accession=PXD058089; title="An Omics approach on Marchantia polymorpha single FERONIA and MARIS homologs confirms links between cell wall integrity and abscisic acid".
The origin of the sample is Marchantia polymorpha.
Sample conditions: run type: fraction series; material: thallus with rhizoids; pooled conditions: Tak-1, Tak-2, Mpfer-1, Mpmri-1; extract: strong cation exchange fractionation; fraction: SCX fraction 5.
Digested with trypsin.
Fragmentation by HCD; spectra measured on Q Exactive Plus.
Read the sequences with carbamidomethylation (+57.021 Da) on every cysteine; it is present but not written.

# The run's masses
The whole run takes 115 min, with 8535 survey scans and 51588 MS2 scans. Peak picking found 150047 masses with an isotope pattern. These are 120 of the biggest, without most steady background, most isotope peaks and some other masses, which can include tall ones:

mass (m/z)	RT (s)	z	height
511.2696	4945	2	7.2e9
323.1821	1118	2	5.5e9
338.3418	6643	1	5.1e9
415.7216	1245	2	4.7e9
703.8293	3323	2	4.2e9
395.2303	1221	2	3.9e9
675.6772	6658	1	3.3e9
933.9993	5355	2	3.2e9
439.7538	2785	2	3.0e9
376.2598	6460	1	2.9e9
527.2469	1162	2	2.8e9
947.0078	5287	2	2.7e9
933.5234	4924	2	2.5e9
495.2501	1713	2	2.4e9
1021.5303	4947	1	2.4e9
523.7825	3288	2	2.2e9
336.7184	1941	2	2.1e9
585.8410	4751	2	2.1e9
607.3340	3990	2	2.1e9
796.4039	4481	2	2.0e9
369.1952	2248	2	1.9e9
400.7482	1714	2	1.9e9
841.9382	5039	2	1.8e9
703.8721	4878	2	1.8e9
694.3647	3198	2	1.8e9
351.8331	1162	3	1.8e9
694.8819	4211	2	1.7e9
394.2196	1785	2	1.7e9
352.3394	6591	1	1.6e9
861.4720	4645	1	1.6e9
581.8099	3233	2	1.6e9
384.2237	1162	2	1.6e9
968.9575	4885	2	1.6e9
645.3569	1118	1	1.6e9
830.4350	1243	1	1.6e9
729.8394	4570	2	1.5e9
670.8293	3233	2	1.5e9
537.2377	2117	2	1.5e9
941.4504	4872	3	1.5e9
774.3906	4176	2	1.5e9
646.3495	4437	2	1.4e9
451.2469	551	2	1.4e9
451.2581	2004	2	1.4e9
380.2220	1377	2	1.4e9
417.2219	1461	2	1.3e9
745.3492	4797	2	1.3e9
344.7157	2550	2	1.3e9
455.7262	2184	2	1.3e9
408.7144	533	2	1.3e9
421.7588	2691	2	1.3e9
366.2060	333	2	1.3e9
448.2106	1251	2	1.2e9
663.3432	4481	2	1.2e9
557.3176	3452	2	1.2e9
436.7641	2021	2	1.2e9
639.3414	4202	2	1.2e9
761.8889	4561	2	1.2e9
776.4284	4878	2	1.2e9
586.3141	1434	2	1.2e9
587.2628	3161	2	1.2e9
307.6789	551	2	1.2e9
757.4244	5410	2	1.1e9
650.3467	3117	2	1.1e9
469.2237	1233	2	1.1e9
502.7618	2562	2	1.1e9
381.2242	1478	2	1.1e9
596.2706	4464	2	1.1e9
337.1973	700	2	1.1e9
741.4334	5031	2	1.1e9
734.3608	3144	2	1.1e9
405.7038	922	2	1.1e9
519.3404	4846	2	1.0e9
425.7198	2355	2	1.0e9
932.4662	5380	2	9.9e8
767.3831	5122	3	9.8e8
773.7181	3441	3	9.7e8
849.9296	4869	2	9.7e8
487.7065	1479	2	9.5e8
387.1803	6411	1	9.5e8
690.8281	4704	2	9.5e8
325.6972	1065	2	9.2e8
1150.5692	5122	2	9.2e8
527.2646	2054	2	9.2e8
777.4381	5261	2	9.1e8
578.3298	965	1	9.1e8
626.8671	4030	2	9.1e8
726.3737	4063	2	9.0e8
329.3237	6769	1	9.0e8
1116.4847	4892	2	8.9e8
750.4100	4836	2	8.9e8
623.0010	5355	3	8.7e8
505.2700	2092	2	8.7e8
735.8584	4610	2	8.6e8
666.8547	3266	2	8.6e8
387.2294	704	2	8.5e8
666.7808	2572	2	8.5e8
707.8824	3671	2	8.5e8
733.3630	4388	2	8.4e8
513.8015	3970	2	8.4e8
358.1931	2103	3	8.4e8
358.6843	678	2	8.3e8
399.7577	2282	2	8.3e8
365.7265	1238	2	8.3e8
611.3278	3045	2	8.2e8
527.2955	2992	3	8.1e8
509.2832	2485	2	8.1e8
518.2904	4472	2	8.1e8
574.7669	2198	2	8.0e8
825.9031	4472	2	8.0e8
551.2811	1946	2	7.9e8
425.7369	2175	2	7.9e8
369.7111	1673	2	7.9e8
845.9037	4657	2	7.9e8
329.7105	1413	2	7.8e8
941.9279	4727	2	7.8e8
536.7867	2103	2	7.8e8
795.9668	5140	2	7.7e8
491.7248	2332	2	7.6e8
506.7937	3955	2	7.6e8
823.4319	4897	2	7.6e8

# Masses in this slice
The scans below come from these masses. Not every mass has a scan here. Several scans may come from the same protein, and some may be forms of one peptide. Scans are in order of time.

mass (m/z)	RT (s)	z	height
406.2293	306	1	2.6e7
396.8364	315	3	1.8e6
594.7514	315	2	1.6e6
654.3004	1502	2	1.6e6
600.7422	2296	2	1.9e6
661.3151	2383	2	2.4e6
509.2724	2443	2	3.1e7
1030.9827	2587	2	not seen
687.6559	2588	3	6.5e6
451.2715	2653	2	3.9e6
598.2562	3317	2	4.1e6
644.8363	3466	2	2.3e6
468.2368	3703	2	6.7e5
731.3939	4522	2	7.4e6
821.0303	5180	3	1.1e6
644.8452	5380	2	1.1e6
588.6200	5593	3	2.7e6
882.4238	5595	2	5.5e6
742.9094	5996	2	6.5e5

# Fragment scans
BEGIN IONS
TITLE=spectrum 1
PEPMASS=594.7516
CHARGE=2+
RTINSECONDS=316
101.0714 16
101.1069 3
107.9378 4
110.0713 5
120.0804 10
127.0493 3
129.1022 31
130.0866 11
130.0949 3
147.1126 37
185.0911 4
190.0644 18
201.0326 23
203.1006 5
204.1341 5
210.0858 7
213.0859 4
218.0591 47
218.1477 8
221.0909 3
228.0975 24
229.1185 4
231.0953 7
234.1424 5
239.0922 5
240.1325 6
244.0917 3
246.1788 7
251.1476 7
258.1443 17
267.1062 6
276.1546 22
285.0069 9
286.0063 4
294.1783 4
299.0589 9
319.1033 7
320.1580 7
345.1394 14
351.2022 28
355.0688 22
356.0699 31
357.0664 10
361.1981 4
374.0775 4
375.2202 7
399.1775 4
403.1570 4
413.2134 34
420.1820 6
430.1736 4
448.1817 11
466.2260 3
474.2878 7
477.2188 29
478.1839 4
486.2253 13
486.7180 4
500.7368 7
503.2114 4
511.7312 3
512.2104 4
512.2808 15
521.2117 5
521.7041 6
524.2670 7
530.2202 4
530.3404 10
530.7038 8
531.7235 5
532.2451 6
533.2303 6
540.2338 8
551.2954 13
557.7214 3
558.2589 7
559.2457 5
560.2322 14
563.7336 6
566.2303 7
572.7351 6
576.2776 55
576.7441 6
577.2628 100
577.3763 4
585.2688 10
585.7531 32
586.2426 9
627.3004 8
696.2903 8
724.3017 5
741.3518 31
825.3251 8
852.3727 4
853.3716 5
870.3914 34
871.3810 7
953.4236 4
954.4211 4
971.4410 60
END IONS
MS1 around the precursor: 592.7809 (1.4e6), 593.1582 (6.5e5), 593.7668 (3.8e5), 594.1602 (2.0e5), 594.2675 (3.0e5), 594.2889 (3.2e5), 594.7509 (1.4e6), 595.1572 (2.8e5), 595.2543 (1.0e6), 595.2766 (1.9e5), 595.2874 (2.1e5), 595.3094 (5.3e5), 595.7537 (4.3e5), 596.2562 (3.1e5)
Annotated peaks:
| m/z | ion |
|---|---|
| 101.1069 | immonium K |
| 110.0713 | immonium H |
| 129.1022 | y1-H2O |
| 130.0866 | y1-NH3 |
| 147.1126 | y1 |
| 190.0644 | a2 |
| 218.0591 | b2 |
| 258.1443 | y2-H2O |
| 276.1546 | y2 |
| 319.1033 | b3 |
| 345.1394 | int TEN |
| 413.2134 | y3 |
| 477.2188 | y8-H2O++ |
| 486.2253 | y8++ |
| 512.2808 | y4 |
| 557.7214 | y9-NH3++ |
| 586.2426 | p-NH3++ |
| 741.3518 | y6 |
| 853.3716 | y7-NH3 |
| 870.3914 | y7 |
| 953.4236 | y8-H2O |
| 954.4211 | y8-NH3 |
| 971.4410 | y8 |
Putative peptide: GCTENDVHEK, 99%

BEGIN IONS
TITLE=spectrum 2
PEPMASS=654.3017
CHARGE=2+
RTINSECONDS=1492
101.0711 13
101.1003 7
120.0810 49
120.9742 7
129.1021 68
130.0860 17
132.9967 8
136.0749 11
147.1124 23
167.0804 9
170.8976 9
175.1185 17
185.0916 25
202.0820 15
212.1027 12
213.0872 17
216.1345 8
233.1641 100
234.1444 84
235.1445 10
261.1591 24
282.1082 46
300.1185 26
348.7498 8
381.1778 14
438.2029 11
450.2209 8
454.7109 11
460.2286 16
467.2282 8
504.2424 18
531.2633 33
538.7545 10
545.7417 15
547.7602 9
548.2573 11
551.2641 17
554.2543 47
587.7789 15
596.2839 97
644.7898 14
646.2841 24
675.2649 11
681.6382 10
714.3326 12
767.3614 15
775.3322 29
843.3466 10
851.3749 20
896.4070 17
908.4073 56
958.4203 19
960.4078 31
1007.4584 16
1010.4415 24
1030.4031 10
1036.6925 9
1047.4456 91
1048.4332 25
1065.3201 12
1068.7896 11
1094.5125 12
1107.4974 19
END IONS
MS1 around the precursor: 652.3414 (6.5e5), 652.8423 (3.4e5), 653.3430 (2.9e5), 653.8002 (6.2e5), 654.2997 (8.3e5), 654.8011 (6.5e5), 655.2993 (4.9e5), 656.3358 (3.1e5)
Annotated peaks:
| m/z | ion |
|---|---|
| 101.0711 | immonium Q |
| 120.0810 | immonium F |
| 175.1185 | y1 |
| 233.1641 | a2 |
| 261.1591 | b2 |
| 460.2286 | y4 |
| 531.2633 | y5 |
| 646.2841 | y6 |
| 775.3322 | y7 |
| 960.4078 | y9 |
| 1047.4456 | y10 |
Putative peptide: FISGQEDAGNNR, 98%
Another precursor seems to contribute: DPSVGHYTTDSK (2+), giving y1 147.1124, b2 213.0872, y2 234.1444, b3 300.1185, y4 450.2209, y5 551.2641, y6 714.3326, y8 908.4073, b9 958.4203, y10 1094.5125

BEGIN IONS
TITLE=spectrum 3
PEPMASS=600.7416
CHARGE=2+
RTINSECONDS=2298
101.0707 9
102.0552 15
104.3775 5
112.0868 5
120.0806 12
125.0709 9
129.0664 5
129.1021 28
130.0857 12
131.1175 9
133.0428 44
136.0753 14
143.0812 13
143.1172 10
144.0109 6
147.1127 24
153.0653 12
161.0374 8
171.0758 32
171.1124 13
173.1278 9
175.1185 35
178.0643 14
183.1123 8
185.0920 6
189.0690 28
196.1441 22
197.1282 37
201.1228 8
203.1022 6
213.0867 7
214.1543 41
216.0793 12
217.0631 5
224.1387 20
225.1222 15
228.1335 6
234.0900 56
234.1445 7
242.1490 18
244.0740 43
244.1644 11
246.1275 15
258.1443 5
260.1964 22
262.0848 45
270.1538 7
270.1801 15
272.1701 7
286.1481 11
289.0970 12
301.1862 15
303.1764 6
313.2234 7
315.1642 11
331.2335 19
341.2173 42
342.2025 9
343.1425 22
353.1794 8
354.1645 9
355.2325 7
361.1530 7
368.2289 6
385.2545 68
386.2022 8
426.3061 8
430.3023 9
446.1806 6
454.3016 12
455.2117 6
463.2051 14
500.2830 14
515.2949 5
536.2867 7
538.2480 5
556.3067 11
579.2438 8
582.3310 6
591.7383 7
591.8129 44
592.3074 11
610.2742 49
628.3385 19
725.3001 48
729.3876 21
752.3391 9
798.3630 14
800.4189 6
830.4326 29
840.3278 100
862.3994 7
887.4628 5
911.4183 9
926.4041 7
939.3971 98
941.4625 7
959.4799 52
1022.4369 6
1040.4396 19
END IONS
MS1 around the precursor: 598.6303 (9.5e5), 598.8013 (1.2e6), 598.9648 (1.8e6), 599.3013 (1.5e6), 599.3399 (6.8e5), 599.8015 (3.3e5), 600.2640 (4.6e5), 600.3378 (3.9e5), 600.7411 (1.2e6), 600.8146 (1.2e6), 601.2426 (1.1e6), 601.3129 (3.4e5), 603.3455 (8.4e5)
Annotated peaks:
| m/z | ion |
|---|---|
| 101.0707 | immonium Q |
| 112.0868 | immonium R-NH3 |
| 120.0806 | immonium F |
| 133.0428 | a1 |
| 175.1185 | y1 |
| 234.0900 | a2 |
| 244.0740 | b2-H2O |
| 262.0848 | b2 |
| 286.1481 | y2-NH3 |
| 303.1764 | y2 |
| 343.1425 | b3-H2O |
| 361.1530 | b3 |
| 446.1806 | y3-NH3 |
| 463.2051 | y3 |
| 591.7383 | p-H2O++ |
| 610.2742 | y4 |
| 725.3001 | y5 |
| 840.3278 | y6 |
| 939.3971 | y7 |
| 1022.4369 | y8-H2O |
| 1040.4396 | y8 |
Putative peptide: CTVDDFCQR, 99%
Another precursor seems to contribute: QIETTQDPIR (2+), giving b2 242.1490, y3 385.2545, y4 500.2830, y5 628.3385, y6 729.3876, y7 830.4326, y8 959.4799

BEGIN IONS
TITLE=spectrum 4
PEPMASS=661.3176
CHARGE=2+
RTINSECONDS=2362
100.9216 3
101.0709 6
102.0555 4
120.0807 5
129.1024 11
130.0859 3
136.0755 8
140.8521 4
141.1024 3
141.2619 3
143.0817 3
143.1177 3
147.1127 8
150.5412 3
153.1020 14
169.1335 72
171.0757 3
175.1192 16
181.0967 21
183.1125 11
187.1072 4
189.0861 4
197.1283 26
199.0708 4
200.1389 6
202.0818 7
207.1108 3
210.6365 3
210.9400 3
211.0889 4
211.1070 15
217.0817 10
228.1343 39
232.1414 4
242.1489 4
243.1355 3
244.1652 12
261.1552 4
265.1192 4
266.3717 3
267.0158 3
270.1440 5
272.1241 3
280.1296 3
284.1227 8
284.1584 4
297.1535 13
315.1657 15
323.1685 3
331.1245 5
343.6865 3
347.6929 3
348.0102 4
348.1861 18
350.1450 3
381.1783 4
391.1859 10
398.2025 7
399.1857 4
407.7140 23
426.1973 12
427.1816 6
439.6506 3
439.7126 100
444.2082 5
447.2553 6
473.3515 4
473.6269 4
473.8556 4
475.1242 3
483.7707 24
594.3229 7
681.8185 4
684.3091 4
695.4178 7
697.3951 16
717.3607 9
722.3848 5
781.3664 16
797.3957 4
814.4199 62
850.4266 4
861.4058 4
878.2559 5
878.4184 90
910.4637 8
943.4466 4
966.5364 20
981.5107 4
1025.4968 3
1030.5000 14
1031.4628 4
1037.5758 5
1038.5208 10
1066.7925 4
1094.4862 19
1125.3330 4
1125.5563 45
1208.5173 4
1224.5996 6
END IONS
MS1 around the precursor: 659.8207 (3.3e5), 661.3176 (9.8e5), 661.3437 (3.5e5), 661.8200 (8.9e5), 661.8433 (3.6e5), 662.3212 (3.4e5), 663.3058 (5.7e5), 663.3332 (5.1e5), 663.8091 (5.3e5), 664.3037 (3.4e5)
Annotated peaks:
| m/z | ion |
|---|---|
| 102.0555 | immonium E |
| 120.0807 | immonium F |
| 175.1192 | y1 |
| 200.1389 | a2 |
| 211.1070 | b2-NH3 |
| 228.1343 | b2 |
| 297.1535 | b3-H2O |
| 315.1657 | b3 |
| 331.1245 | int NSE |
| 391.1859 | y6++ |
| 407.7140 | y7-CH4SO++ |
| 426.1973 | b4-H2O |
| 427.1816 | b4-NH3 |
| 439.7126 | y7++ |
| 444.2082 | b4 |
| 684.3091 | y5 |
| 781.3664 | y6 |
| 814.4199 | y7-CH4SO |
| 878.4184 | y7 |
| 1030.5000 | y9-CH4SO |
| 1094.4862 | y9 |
Putative peptide: LNSEPPNM[+15.9949]TFR, 90%

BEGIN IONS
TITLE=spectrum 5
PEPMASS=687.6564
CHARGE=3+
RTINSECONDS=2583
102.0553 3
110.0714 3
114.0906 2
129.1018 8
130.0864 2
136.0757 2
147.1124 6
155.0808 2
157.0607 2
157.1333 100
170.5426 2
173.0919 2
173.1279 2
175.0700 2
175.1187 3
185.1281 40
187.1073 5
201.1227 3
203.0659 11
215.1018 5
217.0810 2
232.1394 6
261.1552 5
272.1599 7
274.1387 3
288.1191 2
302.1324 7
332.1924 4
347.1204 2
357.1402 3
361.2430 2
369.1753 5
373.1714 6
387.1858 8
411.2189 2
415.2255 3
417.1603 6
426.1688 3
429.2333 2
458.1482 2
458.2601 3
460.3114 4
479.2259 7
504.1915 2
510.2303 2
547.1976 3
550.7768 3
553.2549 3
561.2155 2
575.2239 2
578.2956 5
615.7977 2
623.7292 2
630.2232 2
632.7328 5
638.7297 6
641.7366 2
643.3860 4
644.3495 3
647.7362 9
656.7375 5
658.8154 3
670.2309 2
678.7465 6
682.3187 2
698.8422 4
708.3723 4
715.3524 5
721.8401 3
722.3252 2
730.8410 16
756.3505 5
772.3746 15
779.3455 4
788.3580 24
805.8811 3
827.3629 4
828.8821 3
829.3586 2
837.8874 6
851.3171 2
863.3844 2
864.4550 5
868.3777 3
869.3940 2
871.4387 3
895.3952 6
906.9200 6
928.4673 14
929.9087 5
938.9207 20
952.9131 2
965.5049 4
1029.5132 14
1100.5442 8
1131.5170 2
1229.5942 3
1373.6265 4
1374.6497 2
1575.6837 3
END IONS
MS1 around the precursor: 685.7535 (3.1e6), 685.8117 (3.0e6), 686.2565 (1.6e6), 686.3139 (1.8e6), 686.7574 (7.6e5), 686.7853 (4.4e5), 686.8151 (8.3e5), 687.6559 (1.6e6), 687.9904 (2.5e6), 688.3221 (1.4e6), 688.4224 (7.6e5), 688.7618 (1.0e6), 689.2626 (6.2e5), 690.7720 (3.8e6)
Annotated peaks:
| m/z | ion |
|---|---|
| 102.0553 | immonium E |
| 110.0714 | immonium H |
| 129.1018 | y1-H2O |
| 130.0864 | y1-NH3 |
| 147.1124 | y1 |
| 155.0808 | int AT-H2O |
| 157.1333 | a2 |
| 173.0919 | int AT |
| 173.1279 | int IS-CO |
| 175.0700 | int SD-CO |
| 185.1281 | b2 |
| 187.1073 | int DV-CO |
| 201.1227 | int IS |
| 203.0659 | int SD |
| 215.1018 | int DV |
| 217.0810 | int SE |
| 261.1552 | y2 |
| 272.1599 | b3 |
| 288.1191 | int SEA |
| 302.1324 | int SDV |
| 332.1924 | y3 |
| 347.1204 | int DSGS |
| 369.1753 | b4-H2O |
| 387.1858 | b4 |
| 415.2255 | y4-CH4SO |
| 417.1603 | int SDVD |
| 479.2259 | y4 |
| 550.7768 | y11++ |
| 578.2956 | y5 |
| 658.8154 | y13++ |
| 698.8422 | y15-CH4SO++ |
| 708.3723 | y7-CH4SO |
| 715.3524 | y6 |
| 721.8401 | y15-H2O++ |
| 722.3252 | y15-NH3++ |
| 730.8410 | y15++ |
| 756.3505 | y16-CH4SO++ |
| 772.3746 | y7 |
| 779.3455 | y16-H2O++ |
| 788.3580 | y16++ |
| 828.8821 | y17-H2O++ |
| 837.8874 | y17++ |
| 871.4387 | y8 |
| 895.3952 | y18++ |
| 906.9200 | y19-CH4SO++ |
| 928.4673 | y9 |
| 929.9087 | y19-H2O++ |
| 938.9207 | y19++ |
| 1029.5132 | y10 |
| 1100.5442 | y11 |
| 1229.5942 | y12 |
Putative peptide: AISDVDSGSEATGVGHVM[+15.9949]ANK, 99%

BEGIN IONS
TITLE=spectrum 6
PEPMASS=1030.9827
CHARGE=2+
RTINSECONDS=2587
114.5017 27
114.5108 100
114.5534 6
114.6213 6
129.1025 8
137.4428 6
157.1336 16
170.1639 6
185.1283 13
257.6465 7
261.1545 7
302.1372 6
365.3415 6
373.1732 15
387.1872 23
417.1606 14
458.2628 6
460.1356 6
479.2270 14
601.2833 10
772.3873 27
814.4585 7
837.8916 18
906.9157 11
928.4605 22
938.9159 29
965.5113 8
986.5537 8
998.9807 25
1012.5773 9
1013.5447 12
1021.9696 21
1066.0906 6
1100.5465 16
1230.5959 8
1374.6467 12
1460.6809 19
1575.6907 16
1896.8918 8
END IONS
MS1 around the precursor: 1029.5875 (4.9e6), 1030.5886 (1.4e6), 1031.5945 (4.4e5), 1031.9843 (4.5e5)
The same neutral mass as scan 5, at another charge and at about the same time. Shared peaks include that scan's b4, y2, y4, y7, y9, y11, y17++ and y19++.
Annotated peaks:
| m/z | ion |
|---|---|
| 129.1025 | y1-H2O |
| 157.1336 | a2 |
| 185.1283 | b2 |
| 261.1545 | y2 |
| 387.1872 | b4 |
| 417.1606 | int SDVD |
| 479.2270 | y4 |
| 601.2833 | b6 |
| 772.3873 | y7 |
| 837.8916 | y17++ |
| 906.9157 | y19-CH4SO++ |
| 928.4605 | y9 |
| 938.9159 | y19++ |
| 965.5113 | y10-CH4SO |
| 998.9807 | p-CH4SO++ |
| 1021.9696 | p-H2O++ |
| 1100.5465 | y11 |
| 1460.6809 | y15 |
| 1575.6907 | y16 |
Putative peptide: AISDVDSGSEATGVGHVM[+15.9949]ANK, 90%

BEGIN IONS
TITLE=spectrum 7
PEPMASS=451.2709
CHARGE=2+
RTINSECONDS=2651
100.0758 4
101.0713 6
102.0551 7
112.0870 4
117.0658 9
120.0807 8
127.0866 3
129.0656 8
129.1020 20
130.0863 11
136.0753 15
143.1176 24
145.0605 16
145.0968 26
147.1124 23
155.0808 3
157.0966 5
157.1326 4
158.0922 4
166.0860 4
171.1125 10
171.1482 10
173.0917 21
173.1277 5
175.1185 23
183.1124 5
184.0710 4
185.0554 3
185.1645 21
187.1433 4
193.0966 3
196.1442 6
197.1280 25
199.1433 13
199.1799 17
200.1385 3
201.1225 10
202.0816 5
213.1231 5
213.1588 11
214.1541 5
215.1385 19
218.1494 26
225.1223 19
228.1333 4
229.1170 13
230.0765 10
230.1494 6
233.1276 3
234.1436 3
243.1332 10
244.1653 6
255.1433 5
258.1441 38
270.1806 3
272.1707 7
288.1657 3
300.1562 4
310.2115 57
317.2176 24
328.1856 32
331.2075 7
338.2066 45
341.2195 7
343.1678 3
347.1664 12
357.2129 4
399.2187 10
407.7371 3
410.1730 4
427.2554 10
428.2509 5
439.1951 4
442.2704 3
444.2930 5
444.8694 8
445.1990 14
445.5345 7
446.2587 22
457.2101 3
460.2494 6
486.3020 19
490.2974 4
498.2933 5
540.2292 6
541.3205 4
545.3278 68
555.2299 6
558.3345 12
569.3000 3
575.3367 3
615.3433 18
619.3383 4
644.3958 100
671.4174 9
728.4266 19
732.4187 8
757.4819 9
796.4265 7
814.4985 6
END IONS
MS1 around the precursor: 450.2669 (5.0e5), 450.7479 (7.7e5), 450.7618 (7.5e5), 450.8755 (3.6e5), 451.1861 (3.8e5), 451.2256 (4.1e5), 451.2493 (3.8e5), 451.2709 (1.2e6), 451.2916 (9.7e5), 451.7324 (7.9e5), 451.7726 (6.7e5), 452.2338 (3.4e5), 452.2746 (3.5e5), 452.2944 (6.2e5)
Annotated peaks:
| m/z | ion |
|---|---|
| 102.0551 | immonium E |
| 117.0658 | a2 |
| 129.1020 | y1-H2O |
| 130.0863 | y1-NH3 |
| 145.0605 | b2 |
| 147.1124 | y1 |
| 200.1385 | y2-H2O |
| 201.1225 | y2-NH3 |
| 218.1494 | y2 |
| 230.1494 | a3 |
| 258.1441 | b3 |
| 270.1806 | int GIV |
| 300.1562 | int EVA |
| 317.2176 | y3 |
| 328.1856 | int VVE |
| 357.2129 | b4 |
| 427.2554 | int VVEV |
| 428.2509 | y4-H2O |
| 446.2587 | y4 |
| 545.3278 | y5 |
| 644.3958 | y6 |
| 757.4819 | y7 |
| 814.4985 | y8 |
Putative peptide: SGIVVEVAK, 99%

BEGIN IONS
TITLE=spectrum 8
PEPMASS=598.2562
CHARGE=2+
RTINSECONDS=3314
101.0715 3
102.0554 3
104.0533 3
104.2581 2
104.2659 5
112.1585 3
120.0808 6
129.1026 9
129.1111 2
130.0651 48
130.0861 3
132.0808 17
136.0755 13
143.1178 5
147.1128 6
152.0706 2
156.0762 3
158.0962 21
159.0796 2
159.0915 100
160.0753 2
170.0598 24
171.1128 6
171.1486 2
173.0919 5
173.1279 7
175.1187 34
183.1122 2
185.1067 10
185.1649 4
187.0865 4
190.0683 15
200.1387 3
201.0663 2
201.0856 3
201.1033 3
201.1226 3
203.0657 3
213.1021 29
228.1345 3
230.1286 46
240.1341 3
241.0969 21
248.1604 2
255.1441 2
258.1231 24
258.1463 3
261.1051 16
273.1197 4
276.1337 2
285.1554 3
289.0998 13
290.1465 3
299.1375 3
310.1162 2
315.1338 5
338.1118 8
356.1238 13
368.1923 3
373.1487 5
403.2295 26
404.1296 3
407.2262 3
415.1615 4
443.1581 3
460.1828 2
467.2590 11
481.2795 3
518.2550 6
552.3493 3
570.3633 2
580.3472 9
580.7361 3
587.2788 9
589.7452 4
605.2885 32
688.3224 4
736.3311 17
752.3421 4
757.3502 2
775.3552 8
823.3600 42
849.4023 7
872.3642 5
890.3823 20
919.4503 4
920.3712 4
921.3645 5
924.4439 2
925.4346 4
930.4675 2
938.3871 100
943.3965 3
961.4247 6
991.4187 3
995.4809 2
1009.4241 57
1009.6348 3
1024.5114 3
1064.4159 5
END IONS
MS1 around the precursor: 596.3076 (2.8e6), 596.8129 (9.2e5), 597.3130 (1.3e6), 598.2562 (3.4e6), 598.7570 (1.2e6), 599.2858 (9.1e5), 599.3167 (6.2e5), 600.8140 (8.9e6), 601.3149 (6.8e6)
Annotated peaks:
| m/z | ion |
|---|---|
| 104.0533 | immonium M |
| 159.0915 | immonium W |
| 175.1187 | y1 |
| 203.0657 | int DS |
| 230.1286 | a2 |
| 258.1231 | b2 |
| 273.1197 | y2-NH3 |
| 290.1465 | y2 |
| 373.1487 | b3 |
| 403.2295 | y3 |
| 460.1828 | b4 |
| 518.2550 | y4 |
| 587.2788 | y5-H2O |
| 589.7452 | p-NH3++ |
| 605.2885 | y5 |
| 736.3311 | y6 |
| 823.3600 | y7 |
| 920.3712 | y8-H2O |
| 921.3645 | y8-NH3 |
| 938.3871 | y8 |
| 991.4187 | y9-H2O |
| 1009.4241 | y9 |
Putative peptide: WADSMSDIDR, 99%

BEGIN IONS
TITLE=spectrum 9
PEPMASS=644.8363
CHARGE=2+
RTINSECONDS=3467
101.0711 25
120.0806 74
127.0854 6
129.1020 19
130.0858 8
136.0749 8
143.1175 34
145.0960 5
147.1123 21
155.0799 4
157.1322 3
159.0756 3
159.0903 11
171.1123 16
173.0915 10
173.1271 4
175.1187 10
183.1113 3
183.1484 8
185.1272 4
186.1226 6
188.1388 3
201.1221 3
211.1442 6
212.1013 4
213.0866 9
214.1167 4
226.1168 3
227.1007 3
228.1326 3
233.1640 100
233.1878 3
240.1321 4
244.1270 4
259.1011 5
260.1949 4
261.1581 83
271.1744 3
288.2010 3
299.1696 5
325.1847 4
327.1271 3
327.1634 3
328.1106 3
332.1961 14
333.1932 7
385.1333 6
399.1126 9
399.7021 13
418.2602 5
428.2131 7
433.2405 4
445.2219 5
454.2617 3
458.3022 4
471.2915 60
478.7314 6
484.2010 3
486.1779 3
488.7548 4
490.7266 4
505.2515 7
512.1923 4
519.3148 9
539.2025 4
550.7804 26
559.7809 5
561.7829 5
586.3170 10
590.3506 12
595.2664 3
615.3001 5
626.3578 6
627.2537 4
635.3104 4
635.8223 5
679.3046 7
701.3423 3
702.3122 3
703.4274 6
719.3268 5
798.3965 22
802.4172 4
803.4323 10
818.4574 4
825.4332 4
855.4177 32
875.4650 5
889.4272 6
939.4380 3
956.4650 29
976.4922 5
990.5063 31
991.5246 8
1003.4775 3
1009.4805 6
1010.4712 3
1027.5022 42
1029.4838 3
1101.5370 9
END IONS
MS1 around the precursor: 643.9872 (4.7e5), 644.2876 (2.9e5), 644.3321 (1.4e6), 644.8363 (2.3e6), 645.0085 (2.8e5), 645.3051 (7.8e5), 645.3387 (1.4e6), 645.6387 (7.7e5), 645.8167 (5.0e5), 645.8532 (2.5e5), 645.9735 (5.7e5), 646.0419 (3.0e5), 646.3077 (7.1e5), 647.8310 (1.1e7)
Annotated peaks:
| m/z | ion |
|---|---|
| 120.0806 | immonium F |
| 127.0854 | int GP-CO |
| 129.1020 | y1-H2O |
| 130.0858 | y1-NH3 |
| 145.0960 | int AT-CO |
| 147.1123 | y1 |
| 155.0799 | int GP |
| 157.1322 | int LA-CO |
| 159.0756 | int TG |
| 173.0915 | int AT |
| 183.1484 | int PI-CO |
| 185.1272 | int LA |
| 211.1442 | int PI |
| 213.0866 | int PD |
| 228.1326 | int IN |
| 233.1640 | a2 |
| 244.1270 | y2-NH3 |
| 261.1581 | b2 |
| 325.1847 | int PIN |
| 327.1634 | int ATGP |
| 328.1106 | int PDD |
| 332.1961 | b3 |
| 385.1333 | int GPDD |
| 399.7021 | y7++ |
| 428.2131 | y8++ |
| 433.2405 | b4 |
| 454.2617 | y4-NH3 |
| 471.2915 | y4 |
| 478.7314 | y9++ |
| 505.2515 | y10-H2O++ |
| 586.3170 | y5 |
| 635.8223 | p-NH3++ |
| 701.3423 | y6 |
| 798.3965 | y7 |
| 855.4177 | y8 |
| 939.4380 | y9-NH3 |
| 956.4650 | y9 |
| 1010.4712 | y10-NH3 |
| 1027.5022 | b10 |
Putative peptide: FLATGPDDPINK isolated at M+1, 99%

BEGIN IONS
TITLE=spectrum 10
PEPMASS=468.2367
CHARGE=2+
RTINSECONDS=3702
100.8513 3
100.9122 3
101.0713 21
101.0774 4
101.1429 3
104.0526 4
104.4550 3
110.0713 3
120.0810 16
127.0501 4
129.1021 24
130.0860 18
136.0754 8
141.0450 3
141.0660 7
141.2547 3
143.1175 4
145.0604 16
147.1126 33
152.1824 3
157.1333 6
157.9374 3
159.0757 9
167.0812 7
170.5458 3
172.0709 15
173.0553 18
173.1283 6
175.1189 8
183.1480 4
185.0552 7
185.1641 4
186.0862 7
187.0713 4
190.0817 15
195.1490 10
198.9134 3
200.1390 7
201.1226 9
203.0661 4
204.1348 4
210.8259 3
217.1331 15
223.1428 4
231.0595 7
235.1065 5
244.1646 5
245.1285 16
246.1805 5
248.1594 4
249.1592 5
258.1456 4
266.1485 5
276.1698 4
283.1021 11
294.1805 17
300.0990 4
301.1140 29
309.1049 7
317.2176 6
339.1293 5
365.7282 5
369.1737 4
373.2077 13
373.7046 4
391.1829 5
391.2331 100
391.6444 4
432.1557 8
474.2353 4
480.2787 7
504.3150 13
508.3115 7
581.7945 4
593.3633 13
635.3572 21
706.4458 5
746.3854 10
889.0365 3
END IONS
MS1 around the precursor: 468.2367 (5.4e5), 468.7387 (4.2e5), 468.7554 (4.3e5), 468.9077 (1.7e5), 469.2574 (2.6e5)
Annotated peaks:
| m/z | ion |
|---|---|
| 101.0713 | immonium Q |
| 104.0526 | immonium M |
| 120.0810 | immonium F |
| 129.1021 | y1-H2O |
| 130.0860 | y1-NH3 |
| 145.0604 | a2 |
| 147.1126 | y1 |
| 173.0553 | b2 |
| 186.0862 | int GQ |
| 217.1331 | int PF-CO |
| 245.1285 | int PF |
| 276.1698 | y2-H2O |
| 283.1021 | b3-H2O |
| 294.1805 | y2 |
| 301.1140 | b3 |
| 391.2331 | y3 |
| 432.1557 | b4 |
| 504.3150 | y4 |
| 635.3572 | y5 |
| 746.3854 | y6-NH3 |
Putative peptide: DGQMIPFK, 99%
Another precursor seems to contribute: DDILYAVK (2+), giving b2 231.0595, y2 246.1805, y3 317.2176, y4 480.2787, y5 593.3633, y6 706.4458

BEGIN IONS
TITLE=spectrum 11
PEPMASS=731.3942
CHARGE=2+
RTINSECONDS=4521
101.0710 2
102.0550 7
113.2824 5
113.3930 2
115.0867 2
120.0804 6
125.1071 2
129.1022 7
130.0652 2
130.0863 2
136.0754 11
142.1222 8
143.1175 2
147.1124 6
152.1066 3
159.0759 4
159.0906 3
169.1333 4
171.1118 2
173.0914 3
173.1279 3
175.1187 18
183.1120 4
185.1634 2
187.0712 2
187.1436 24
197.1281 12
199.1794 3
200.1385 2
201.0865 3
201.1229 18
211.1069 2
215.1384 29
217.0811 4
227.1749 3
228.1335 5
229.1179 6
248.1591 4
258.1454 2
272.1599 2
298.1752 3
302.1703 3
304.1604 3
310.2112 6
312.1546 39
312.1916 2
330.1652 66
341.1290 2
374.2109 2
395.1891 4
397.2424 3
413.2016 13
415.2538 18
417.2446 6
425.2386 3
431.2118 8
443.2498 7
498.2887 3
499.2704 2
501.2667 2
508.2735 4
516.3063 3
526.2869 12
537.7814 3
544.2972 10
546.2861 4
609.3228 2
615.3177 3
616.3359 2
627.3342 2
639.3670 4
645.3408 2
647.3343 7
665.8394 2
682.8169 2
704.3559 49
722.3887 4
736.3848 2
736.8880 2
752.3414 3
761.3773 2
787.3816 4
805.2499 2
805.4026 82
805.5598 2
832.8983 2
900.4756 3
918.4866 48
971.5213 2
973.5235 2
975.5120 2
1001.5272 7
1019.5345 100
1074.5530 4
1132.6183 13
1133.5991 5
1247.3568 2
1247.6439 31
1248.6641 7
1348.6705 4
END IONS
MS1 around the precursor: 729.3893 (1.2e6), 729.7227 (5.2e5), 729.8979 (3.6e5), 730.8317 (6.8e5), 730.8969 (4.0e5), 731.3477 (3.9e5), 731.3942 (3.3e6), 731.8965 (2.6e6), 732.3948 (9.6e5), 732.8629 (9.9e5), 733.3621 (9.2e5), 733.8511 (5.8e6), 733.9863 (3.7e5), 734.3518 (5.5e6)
Annotated peaks:
| m/z | ion |
|---|---|
| 102.0550 | immonium E |
| 159.0759 | int TG |
| 175.1187 | y1 |
| 187.1436 | a2 |
| 197.1281 | b2-H2O |
| 201.1229 | int DI-CO |
| 215.1384 | b2 |
| 217.0811 | int TD |
| 229.1179 | int DI |
| 272.1599 | int LTG |
| 302.1703 | a3 |
| 304.1604 | y2 |
| 312.1546 | b3-H2O |
| 330.1652 | b3 |
| 415.2538 | a4 |
| 417.2446 | y3 |
| 425.2386 | b4-H2O |
| 431.2118 | int TDIT |
| 443.2498 | b4 |
| 501.2667 | y9-H2O++ |
| 526.2869 | b5-H2O |
| 544.2972 | b5 |
| 546.2861 | y4 |
| 615.3177 | y11-H2O++ |
| 639.3670 | b6-H2O |
| 647.3343 | y5 |
| 665.8394 | y12-H2O++ |
| 704.3559 | y6 |
| 722.3887 | p-H2O++ |
| 805.4026 | y7 |
| 900.4756 | y8-H2O |
| 918.4866 | y8 |
| 1001.5272 | y9-H2O |
| 1019.5345 | y9 |
| 1132.6183 | y10 |
| 1247.6439 | y11 |
Putative peptide: LTDITLTGTELER, 99%

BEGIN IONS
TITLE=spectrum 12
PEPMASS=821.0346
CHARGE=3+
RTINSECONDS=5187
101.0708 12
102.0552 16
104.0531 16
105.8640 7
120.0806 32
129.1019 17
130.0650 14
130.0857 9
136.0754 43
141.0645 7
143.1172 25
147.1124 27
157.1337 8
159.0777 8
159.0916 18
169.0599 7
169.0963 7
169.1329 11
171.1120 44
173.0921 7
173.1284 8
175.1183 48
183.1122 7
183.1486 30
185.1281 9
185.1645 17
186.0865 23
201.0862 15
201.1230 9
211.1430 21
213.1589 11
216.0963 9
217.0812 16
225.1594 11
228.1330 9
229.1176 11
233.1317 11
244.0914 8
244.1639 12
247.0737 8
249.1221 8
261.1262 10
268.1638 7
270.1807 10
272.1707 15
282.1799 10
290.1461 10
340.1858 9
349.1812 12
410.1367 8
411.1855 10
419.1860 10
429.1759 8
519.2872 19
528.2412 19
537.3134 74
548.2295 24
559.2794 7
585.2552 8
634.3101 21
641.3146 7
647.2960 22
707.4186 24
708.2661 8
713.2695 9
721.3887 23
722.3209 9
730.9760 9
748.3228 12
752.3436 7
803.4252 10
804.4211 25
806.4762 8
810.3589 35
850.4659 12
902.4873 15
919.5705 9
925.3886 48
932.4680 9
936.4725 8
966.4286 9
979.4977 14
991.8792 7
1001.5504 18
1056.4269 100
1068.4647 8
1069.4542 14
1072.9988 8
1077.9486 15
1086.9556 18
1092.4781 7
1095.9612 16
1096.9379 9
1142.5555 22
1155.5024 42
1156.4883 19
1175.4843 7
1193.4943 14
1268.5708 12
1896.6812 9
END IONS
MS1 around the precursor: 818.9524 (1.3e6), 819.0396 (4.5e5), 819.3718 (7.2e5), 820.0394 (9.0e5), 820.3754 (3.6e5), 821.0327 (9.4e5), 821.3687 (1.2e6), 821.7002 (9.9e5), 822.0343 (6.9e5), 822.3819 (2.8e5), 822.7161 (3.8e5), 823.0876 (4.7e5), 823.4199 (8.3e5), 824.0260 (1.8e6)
Annotated peaks:
| m/z | ion |
|---|---|
| 101.0708 | immonium Q |
| 102.0552 | immonium E |
| 104.0531 | immonium M |
| 136.0754 | immonium Y |
| 169.0599 | b2-NH3 |
| 175.1183 | y1 |
| 186.0865 | b2 |
| 216.0963 | int SGA |
| 290.1461 | y2 |
| 410.1367 | int MDY |
| 419.1860 | y3 |
| 429.1759 | b4 |
| 528.2412 | b5 |
| 548.2295 | y4 |
| 585.2552 | b6 |
| 647.2960 | y5 |
| 748.3228 | b7 |
| 810.3589 | y6 |
| 925.3886 | y7 |
| 1056.4269 | y8 |
| 1155.5024 | y9 |
| 1175.4843 | b12-H2O |
| 1193.4943 | b12 |
| 1268.5708 | y10 |
Putative peptide: GQQDVGYTESGALVMDYVEEDR, 99%

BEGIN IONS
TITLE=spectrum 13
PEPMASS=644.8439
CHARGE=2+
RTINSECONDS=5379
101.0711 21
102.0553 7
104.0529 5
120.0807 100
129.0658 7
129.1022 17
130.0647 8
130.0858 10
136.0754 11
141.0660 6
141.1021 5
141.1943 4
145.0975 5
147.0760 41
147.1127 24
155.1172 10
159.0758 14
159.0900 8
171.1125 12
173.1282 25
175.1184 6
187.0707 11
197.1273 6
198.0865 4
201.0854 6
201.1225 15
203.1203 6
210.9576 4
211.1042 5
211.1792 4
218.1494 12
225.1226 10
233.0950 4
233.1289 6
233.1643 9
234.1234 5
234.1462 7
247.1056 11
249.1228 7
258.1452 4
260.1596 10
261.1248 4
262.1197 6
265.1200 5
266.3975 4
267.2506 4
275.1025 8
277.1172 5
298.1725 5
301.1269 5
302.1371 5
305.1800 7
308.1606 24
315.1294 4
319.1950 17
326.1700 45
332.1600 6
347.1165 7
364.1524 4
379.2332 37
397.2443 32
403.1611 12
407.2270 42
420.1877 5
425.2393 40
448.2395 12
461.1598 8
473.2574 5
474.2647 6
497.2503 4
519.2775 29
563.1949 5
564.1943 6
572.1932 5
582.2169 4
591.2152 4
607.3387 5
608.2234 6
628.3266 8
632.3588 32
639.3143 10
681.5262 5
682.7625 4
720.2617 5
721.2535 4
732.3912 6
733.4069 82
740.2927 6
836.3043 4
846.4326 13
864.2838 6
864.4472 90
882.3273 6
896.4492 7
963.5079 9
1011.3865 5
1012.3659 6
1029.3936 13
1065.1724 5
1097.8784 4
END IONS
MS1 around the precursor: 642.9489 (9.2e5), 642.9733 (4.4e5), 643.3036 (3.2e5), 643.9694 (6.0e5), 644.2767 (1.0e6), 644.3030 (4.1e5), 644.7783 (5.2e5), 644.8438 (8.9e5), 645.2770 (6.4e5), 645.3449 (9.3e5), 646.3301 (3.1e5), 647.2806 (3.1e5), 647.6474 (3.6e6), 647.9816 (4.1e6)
Annotated peaks:
| m/z | ion |
|---|---|
| 101.0711 | immonium Q |
| 102.0553 | immonium E |
| 104.0529 | immonium M |
| 129.1022 | y1-H2O |
| 130.0858 | y1-NH3 |
| 147.1127 | y1 |
| 197.1273 | a2 |
| 201.0854 | int AE |
| 201.1225 | y2-NH3 |
| 218.1494 | y2 |
| 225.1226 | b2 |
| 233.0950 | int MT |
| 298.1725 | a3 |
| 308.1606 | b3-H2O |
| 319.1950 | y3 |
| 326.1700 | b3 |
| 332.1600 | int TVM |
| 397.2443 | a4 |
| 407.2270 | b4-H2O |
| 425.2393 | b4 |
| 448.2395 | y4 |
| 473.2574 | y9-H2O++ |
| 519.2775 | y5 |
| 632.3588 | y6 |
| 639.3143 | b6-H2O |
| 733.4069 | y7 |
| 846.4326 | y8-H2O |
| 864.4472 | y8 |
| 963.5079 | y9 |
Putative peptide: [-17.0265]-QLTVMTLAETAK, 99%

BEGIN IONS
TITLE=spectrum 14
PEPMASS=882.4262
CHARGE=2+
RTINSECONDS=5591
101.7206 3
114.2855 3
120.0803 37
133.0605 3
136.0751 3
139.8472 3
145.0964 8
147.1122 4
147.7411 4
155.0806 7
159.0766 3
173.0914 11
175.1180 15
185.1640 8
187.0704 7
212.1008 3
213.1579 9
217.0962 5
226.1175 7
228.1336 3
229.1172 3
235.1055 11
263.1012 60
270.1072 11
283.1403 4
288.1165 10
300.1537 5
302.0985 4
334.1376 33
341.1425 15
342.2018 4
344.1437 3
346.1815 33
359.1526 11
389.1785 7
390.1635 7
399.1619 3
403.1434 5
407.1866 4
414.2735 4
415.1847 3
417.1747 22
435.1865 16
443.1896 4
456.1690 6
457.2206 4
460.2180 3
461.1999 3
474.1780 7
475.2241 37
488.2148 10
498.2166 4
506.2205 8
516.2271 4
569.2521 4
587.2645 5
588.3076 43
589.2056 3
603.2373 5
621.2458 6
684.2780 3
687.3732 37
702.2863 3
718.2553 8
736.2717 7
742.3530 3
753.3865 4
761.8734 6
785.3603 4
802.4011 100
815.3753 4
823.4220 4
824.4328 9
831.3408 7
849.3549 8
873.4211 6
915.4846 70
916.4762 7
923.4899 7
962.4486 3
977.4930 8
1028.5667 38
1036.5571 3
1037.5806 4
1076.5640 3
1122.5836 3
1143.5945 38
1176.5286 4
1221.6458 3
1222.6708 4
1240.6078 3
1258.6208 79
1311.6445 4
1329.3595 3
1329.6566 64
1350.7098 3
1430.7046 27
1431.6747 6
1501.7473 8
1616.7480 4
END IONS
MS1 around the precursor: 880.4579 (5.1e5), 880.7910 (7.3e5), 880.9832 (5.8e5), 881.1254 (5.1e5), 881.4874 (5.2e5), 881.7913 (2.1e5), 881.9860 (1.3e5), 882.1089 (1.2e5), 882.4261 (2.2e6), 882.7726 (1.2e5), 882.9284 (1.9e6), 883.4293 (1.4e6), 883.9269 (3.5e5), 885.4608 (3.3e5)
Annotated peaks:
| m/z | ion |
|---|---|
| 120.0803 | immonium F |
| 145.0964 | int AT-CO |
| 155.0806 | int AT-H2O |
| 159.0766 | int DA-CO |
| 173.0914 | int AT |
| 175.1180 | y1 |
| 185.1640 | int VI-CO |
| 187.0704 | int DA |
| 213.1579 | int VI |
| 229.1172 | int DL |
| 235.1055 | a2 |
| 263.1012 | b2 |
| 270.1072 | int DAT-H2O |
| 288.1165 | int DAT |
| 300.1537 | int IEG |
| 302.0985 | int ADD |
| 334.1376 | b3 |
| 342.2018 | int DLI |
| 344.1437 | int DDL |
| 346.1815 | y3 |
| 359.1526 | int DATA |
| 403.1434 | int TADD |
| 417.1747 | b4-H2O |
| 435.1865 | b4 |
| 475.2241 | y4 |
| 488.2148 | b5-H2O |
| 506.2205 | b5 |
| 588.3076 | y5 |
| 603.2373 | b6-H2O |
| 621.2458 | b6 |
| 687.3732 | y6 |
| 736.2717 | b7 |
| 802.4011 | y7 |
| 831.3408 | b8-H2O |
| 849.3549 | b8 |
| 873.4211 | p-H2O++ |
| 915.4846 | y8 |
| 962.4486 | b9 |
| 1028.5667 | y9 |
| 1143.5945 | y10 |
| 1176.5286 | b11 |
| 1240.6078 | y11-H2O |
| 1258.6208 | y11 |
| 1311.6445 | y12-H2O |
| 1329.6566 | y12 |
| 1430.7046 | y13 |
| 1501.7473 | y14 |
Putative peptide: FDATADDLIDVIEGNR, 99%

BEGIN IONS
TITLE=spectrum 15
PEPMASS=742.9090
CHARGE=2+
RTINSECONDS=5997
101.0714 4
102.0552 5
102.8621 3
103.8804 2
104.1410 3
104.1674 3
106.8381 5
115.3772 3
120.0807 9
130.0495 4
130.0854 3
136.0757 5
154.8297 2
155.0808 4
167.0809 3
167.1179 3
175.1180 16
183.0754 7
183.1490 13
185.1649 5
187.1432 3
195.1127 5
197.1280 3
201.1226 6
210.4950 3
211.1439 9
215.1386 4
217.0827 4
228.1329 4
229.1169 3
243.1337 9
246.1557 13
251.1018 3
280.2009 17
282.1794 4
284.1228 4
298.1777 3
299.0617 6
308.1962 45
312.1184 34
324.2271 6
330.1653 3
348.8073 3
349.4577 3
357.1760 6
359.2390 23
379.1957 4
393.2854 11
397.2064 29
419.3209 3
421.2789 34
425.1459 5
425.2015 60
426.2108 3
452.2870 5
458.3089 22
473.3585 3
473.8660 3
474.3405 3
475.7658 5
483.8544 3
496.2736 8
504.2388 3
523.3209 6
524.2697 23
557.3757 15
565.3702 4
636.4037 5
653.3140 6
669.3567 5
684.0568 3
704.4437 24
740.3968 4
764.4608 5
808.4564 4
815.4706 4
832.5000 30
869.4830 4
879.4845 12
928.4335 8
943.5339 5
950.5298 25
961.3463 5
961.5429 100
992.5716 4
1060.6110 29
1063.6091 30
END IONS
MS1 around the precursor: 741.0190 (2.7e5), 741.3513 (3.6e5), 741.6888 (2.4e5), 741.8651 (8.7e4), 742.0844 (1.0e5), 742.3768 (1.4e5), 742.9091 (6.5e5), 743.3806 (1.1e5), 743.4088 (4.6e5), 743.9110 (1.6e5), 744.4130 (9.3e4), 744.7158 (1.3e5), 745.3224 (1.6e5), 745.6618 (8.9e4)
Annotated peaks:
| m/z | ion |
|---|---|
| 101.0714 | immonium Q |
| 102.0552 | immonium E |
| 120.0807 | immonium F |
| 155.0808 | a2 |
| 175.1180 | y1 |
| 183.0754 | b2 |
| 201.1226 | int VE-CO |
| 215.1386 | int EL-CO |
| 229.1169 | int VE |
| 243.1337 | int EL |
| 246.1557 | y2 |
| 284.1228 | a3 |
| 312.1184 | b3 |
| 357.1760 | int VEQ |
| 359.2390 | y3 |
| 397.2064 | a4 |
| 425.2015 | b4 |
| 458.3089 | y4 |
| 496.2736 | a5 |
| 524.2697 | b5 |
| 557.3757 | y5 |
| 653.3140 | b6 |
| 704.4437 | y6 |
| 815.4706 | y7-NH3 |
| 832.5000 | y7 |
| 928.4335 | b8 |
| 943.5339 | y8-H2O |
| 961.5429 | y8 |
| 1060.6110 | y9 |
Putative peptide: [-17.0265]-QAELVEQFVVLAR, 99%

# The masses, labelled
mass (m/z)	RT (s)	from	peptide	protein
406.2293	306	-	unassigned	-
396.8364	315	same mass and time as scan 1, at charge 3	GCTENDVHEK	Uncharacterized protein (A0A176VRW4)
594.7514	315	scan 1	GCTENDVHEK	Uncharacterized protein (A0A176VRW4)
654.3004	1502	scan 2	FISGQEDAGNNR	Remorin C-terminal domain-containing protein (A0A176W2E2)
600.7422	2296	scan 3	CTVDDFCQR	OBG-type G domain-containing protein (A0A176VQN8)
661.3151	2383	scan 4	LNSEPPNM[+15.9949]TFR	OBG-type G domain-containing protein (A0A176VQN8)
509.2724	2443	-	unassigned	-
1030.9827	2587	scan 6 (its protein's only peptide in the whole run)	AISDVDSGSEATGVGHVM[+15.9949]ANK	C2 domain-containing protein (A0AAF6AK36) (rests on one peptide)
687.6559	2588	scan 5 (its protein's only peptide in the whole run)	AISDVDSGSEATGVGHVM[+15.9949]ANK	C2 domain-containing protein (A0AAF6AK36) (rests on one peptide)
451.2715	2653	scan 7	SGIVVEVAK	Uncharacterized protein (A0A176VRW4)
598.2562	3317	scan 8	WADSMSDIDR	PCI domain-containing protein (A0A176W3S2)
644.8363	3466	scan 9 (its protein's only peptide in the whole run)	FLATGPDDPINK isolated at M+1	1-acylglycerol-3-phosphate O-acyltransferase (A0AAF6AZV0) (rests on one peptide)
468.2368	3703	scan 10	DGQMIPFK	Remorin C-terminal domain-containing protein (A0A176W2E2)
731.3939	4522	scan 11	LTDITLTGTELER	Uncharacterized protein (A0A176VRW4)
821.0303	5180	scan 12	GQQDVGYTESGALVMDYVEEDR	PCI domain-containing protein (A0A176W3S2)
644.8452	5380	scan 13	[-17.0265]-QLTVMTLAETAK	PCI domain-containing protein (A0A176W3S2)
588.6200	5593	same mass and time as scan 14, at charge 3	FDATADDLIDVIEGNR	OBG-type G domain-containing protein (A0A176VQN8)
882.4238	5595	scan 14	FDATADDLIDVIEGNR	OBG-type G domain-containing protein (A0A176VQN8)
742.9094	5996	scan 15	[-17.0265]-QAELVEQFVVLAR	PCI domain-containing protein (A0A176W3S2)

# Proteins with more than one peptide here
- Scans 1, 7 and 11: 3 peptides of Uncharacterized protein (AXG93_777s1030, A0A176VRW4). These scans cover residues 399-408, 812-824 and 1102-1110 of its 1139 residues.
- Scans 2 and 10: 2 peptides of Remorin C-terminal domain-containing protein (AXG93_4332s1040, A0A176W2E2). These scans cover residues 332-339 and 536-547 of its 841 residues.
- Scans 3, 4 and 14: 3 peptides of OBG-type G domain-containing protein (AXG93_3271s1090, A0A176VQN8). These scans cover residues 173-183, 224-239 and 317-325 of its 379 residues.
- Scans 8, 12, 13 and 15: 4 peptides of PCI domain-containing protein (AXG93_215s1240, A0A176W3S2). These scans cover residues 7-19, 128-139, 210-219 and 244-265 of its 374 residues.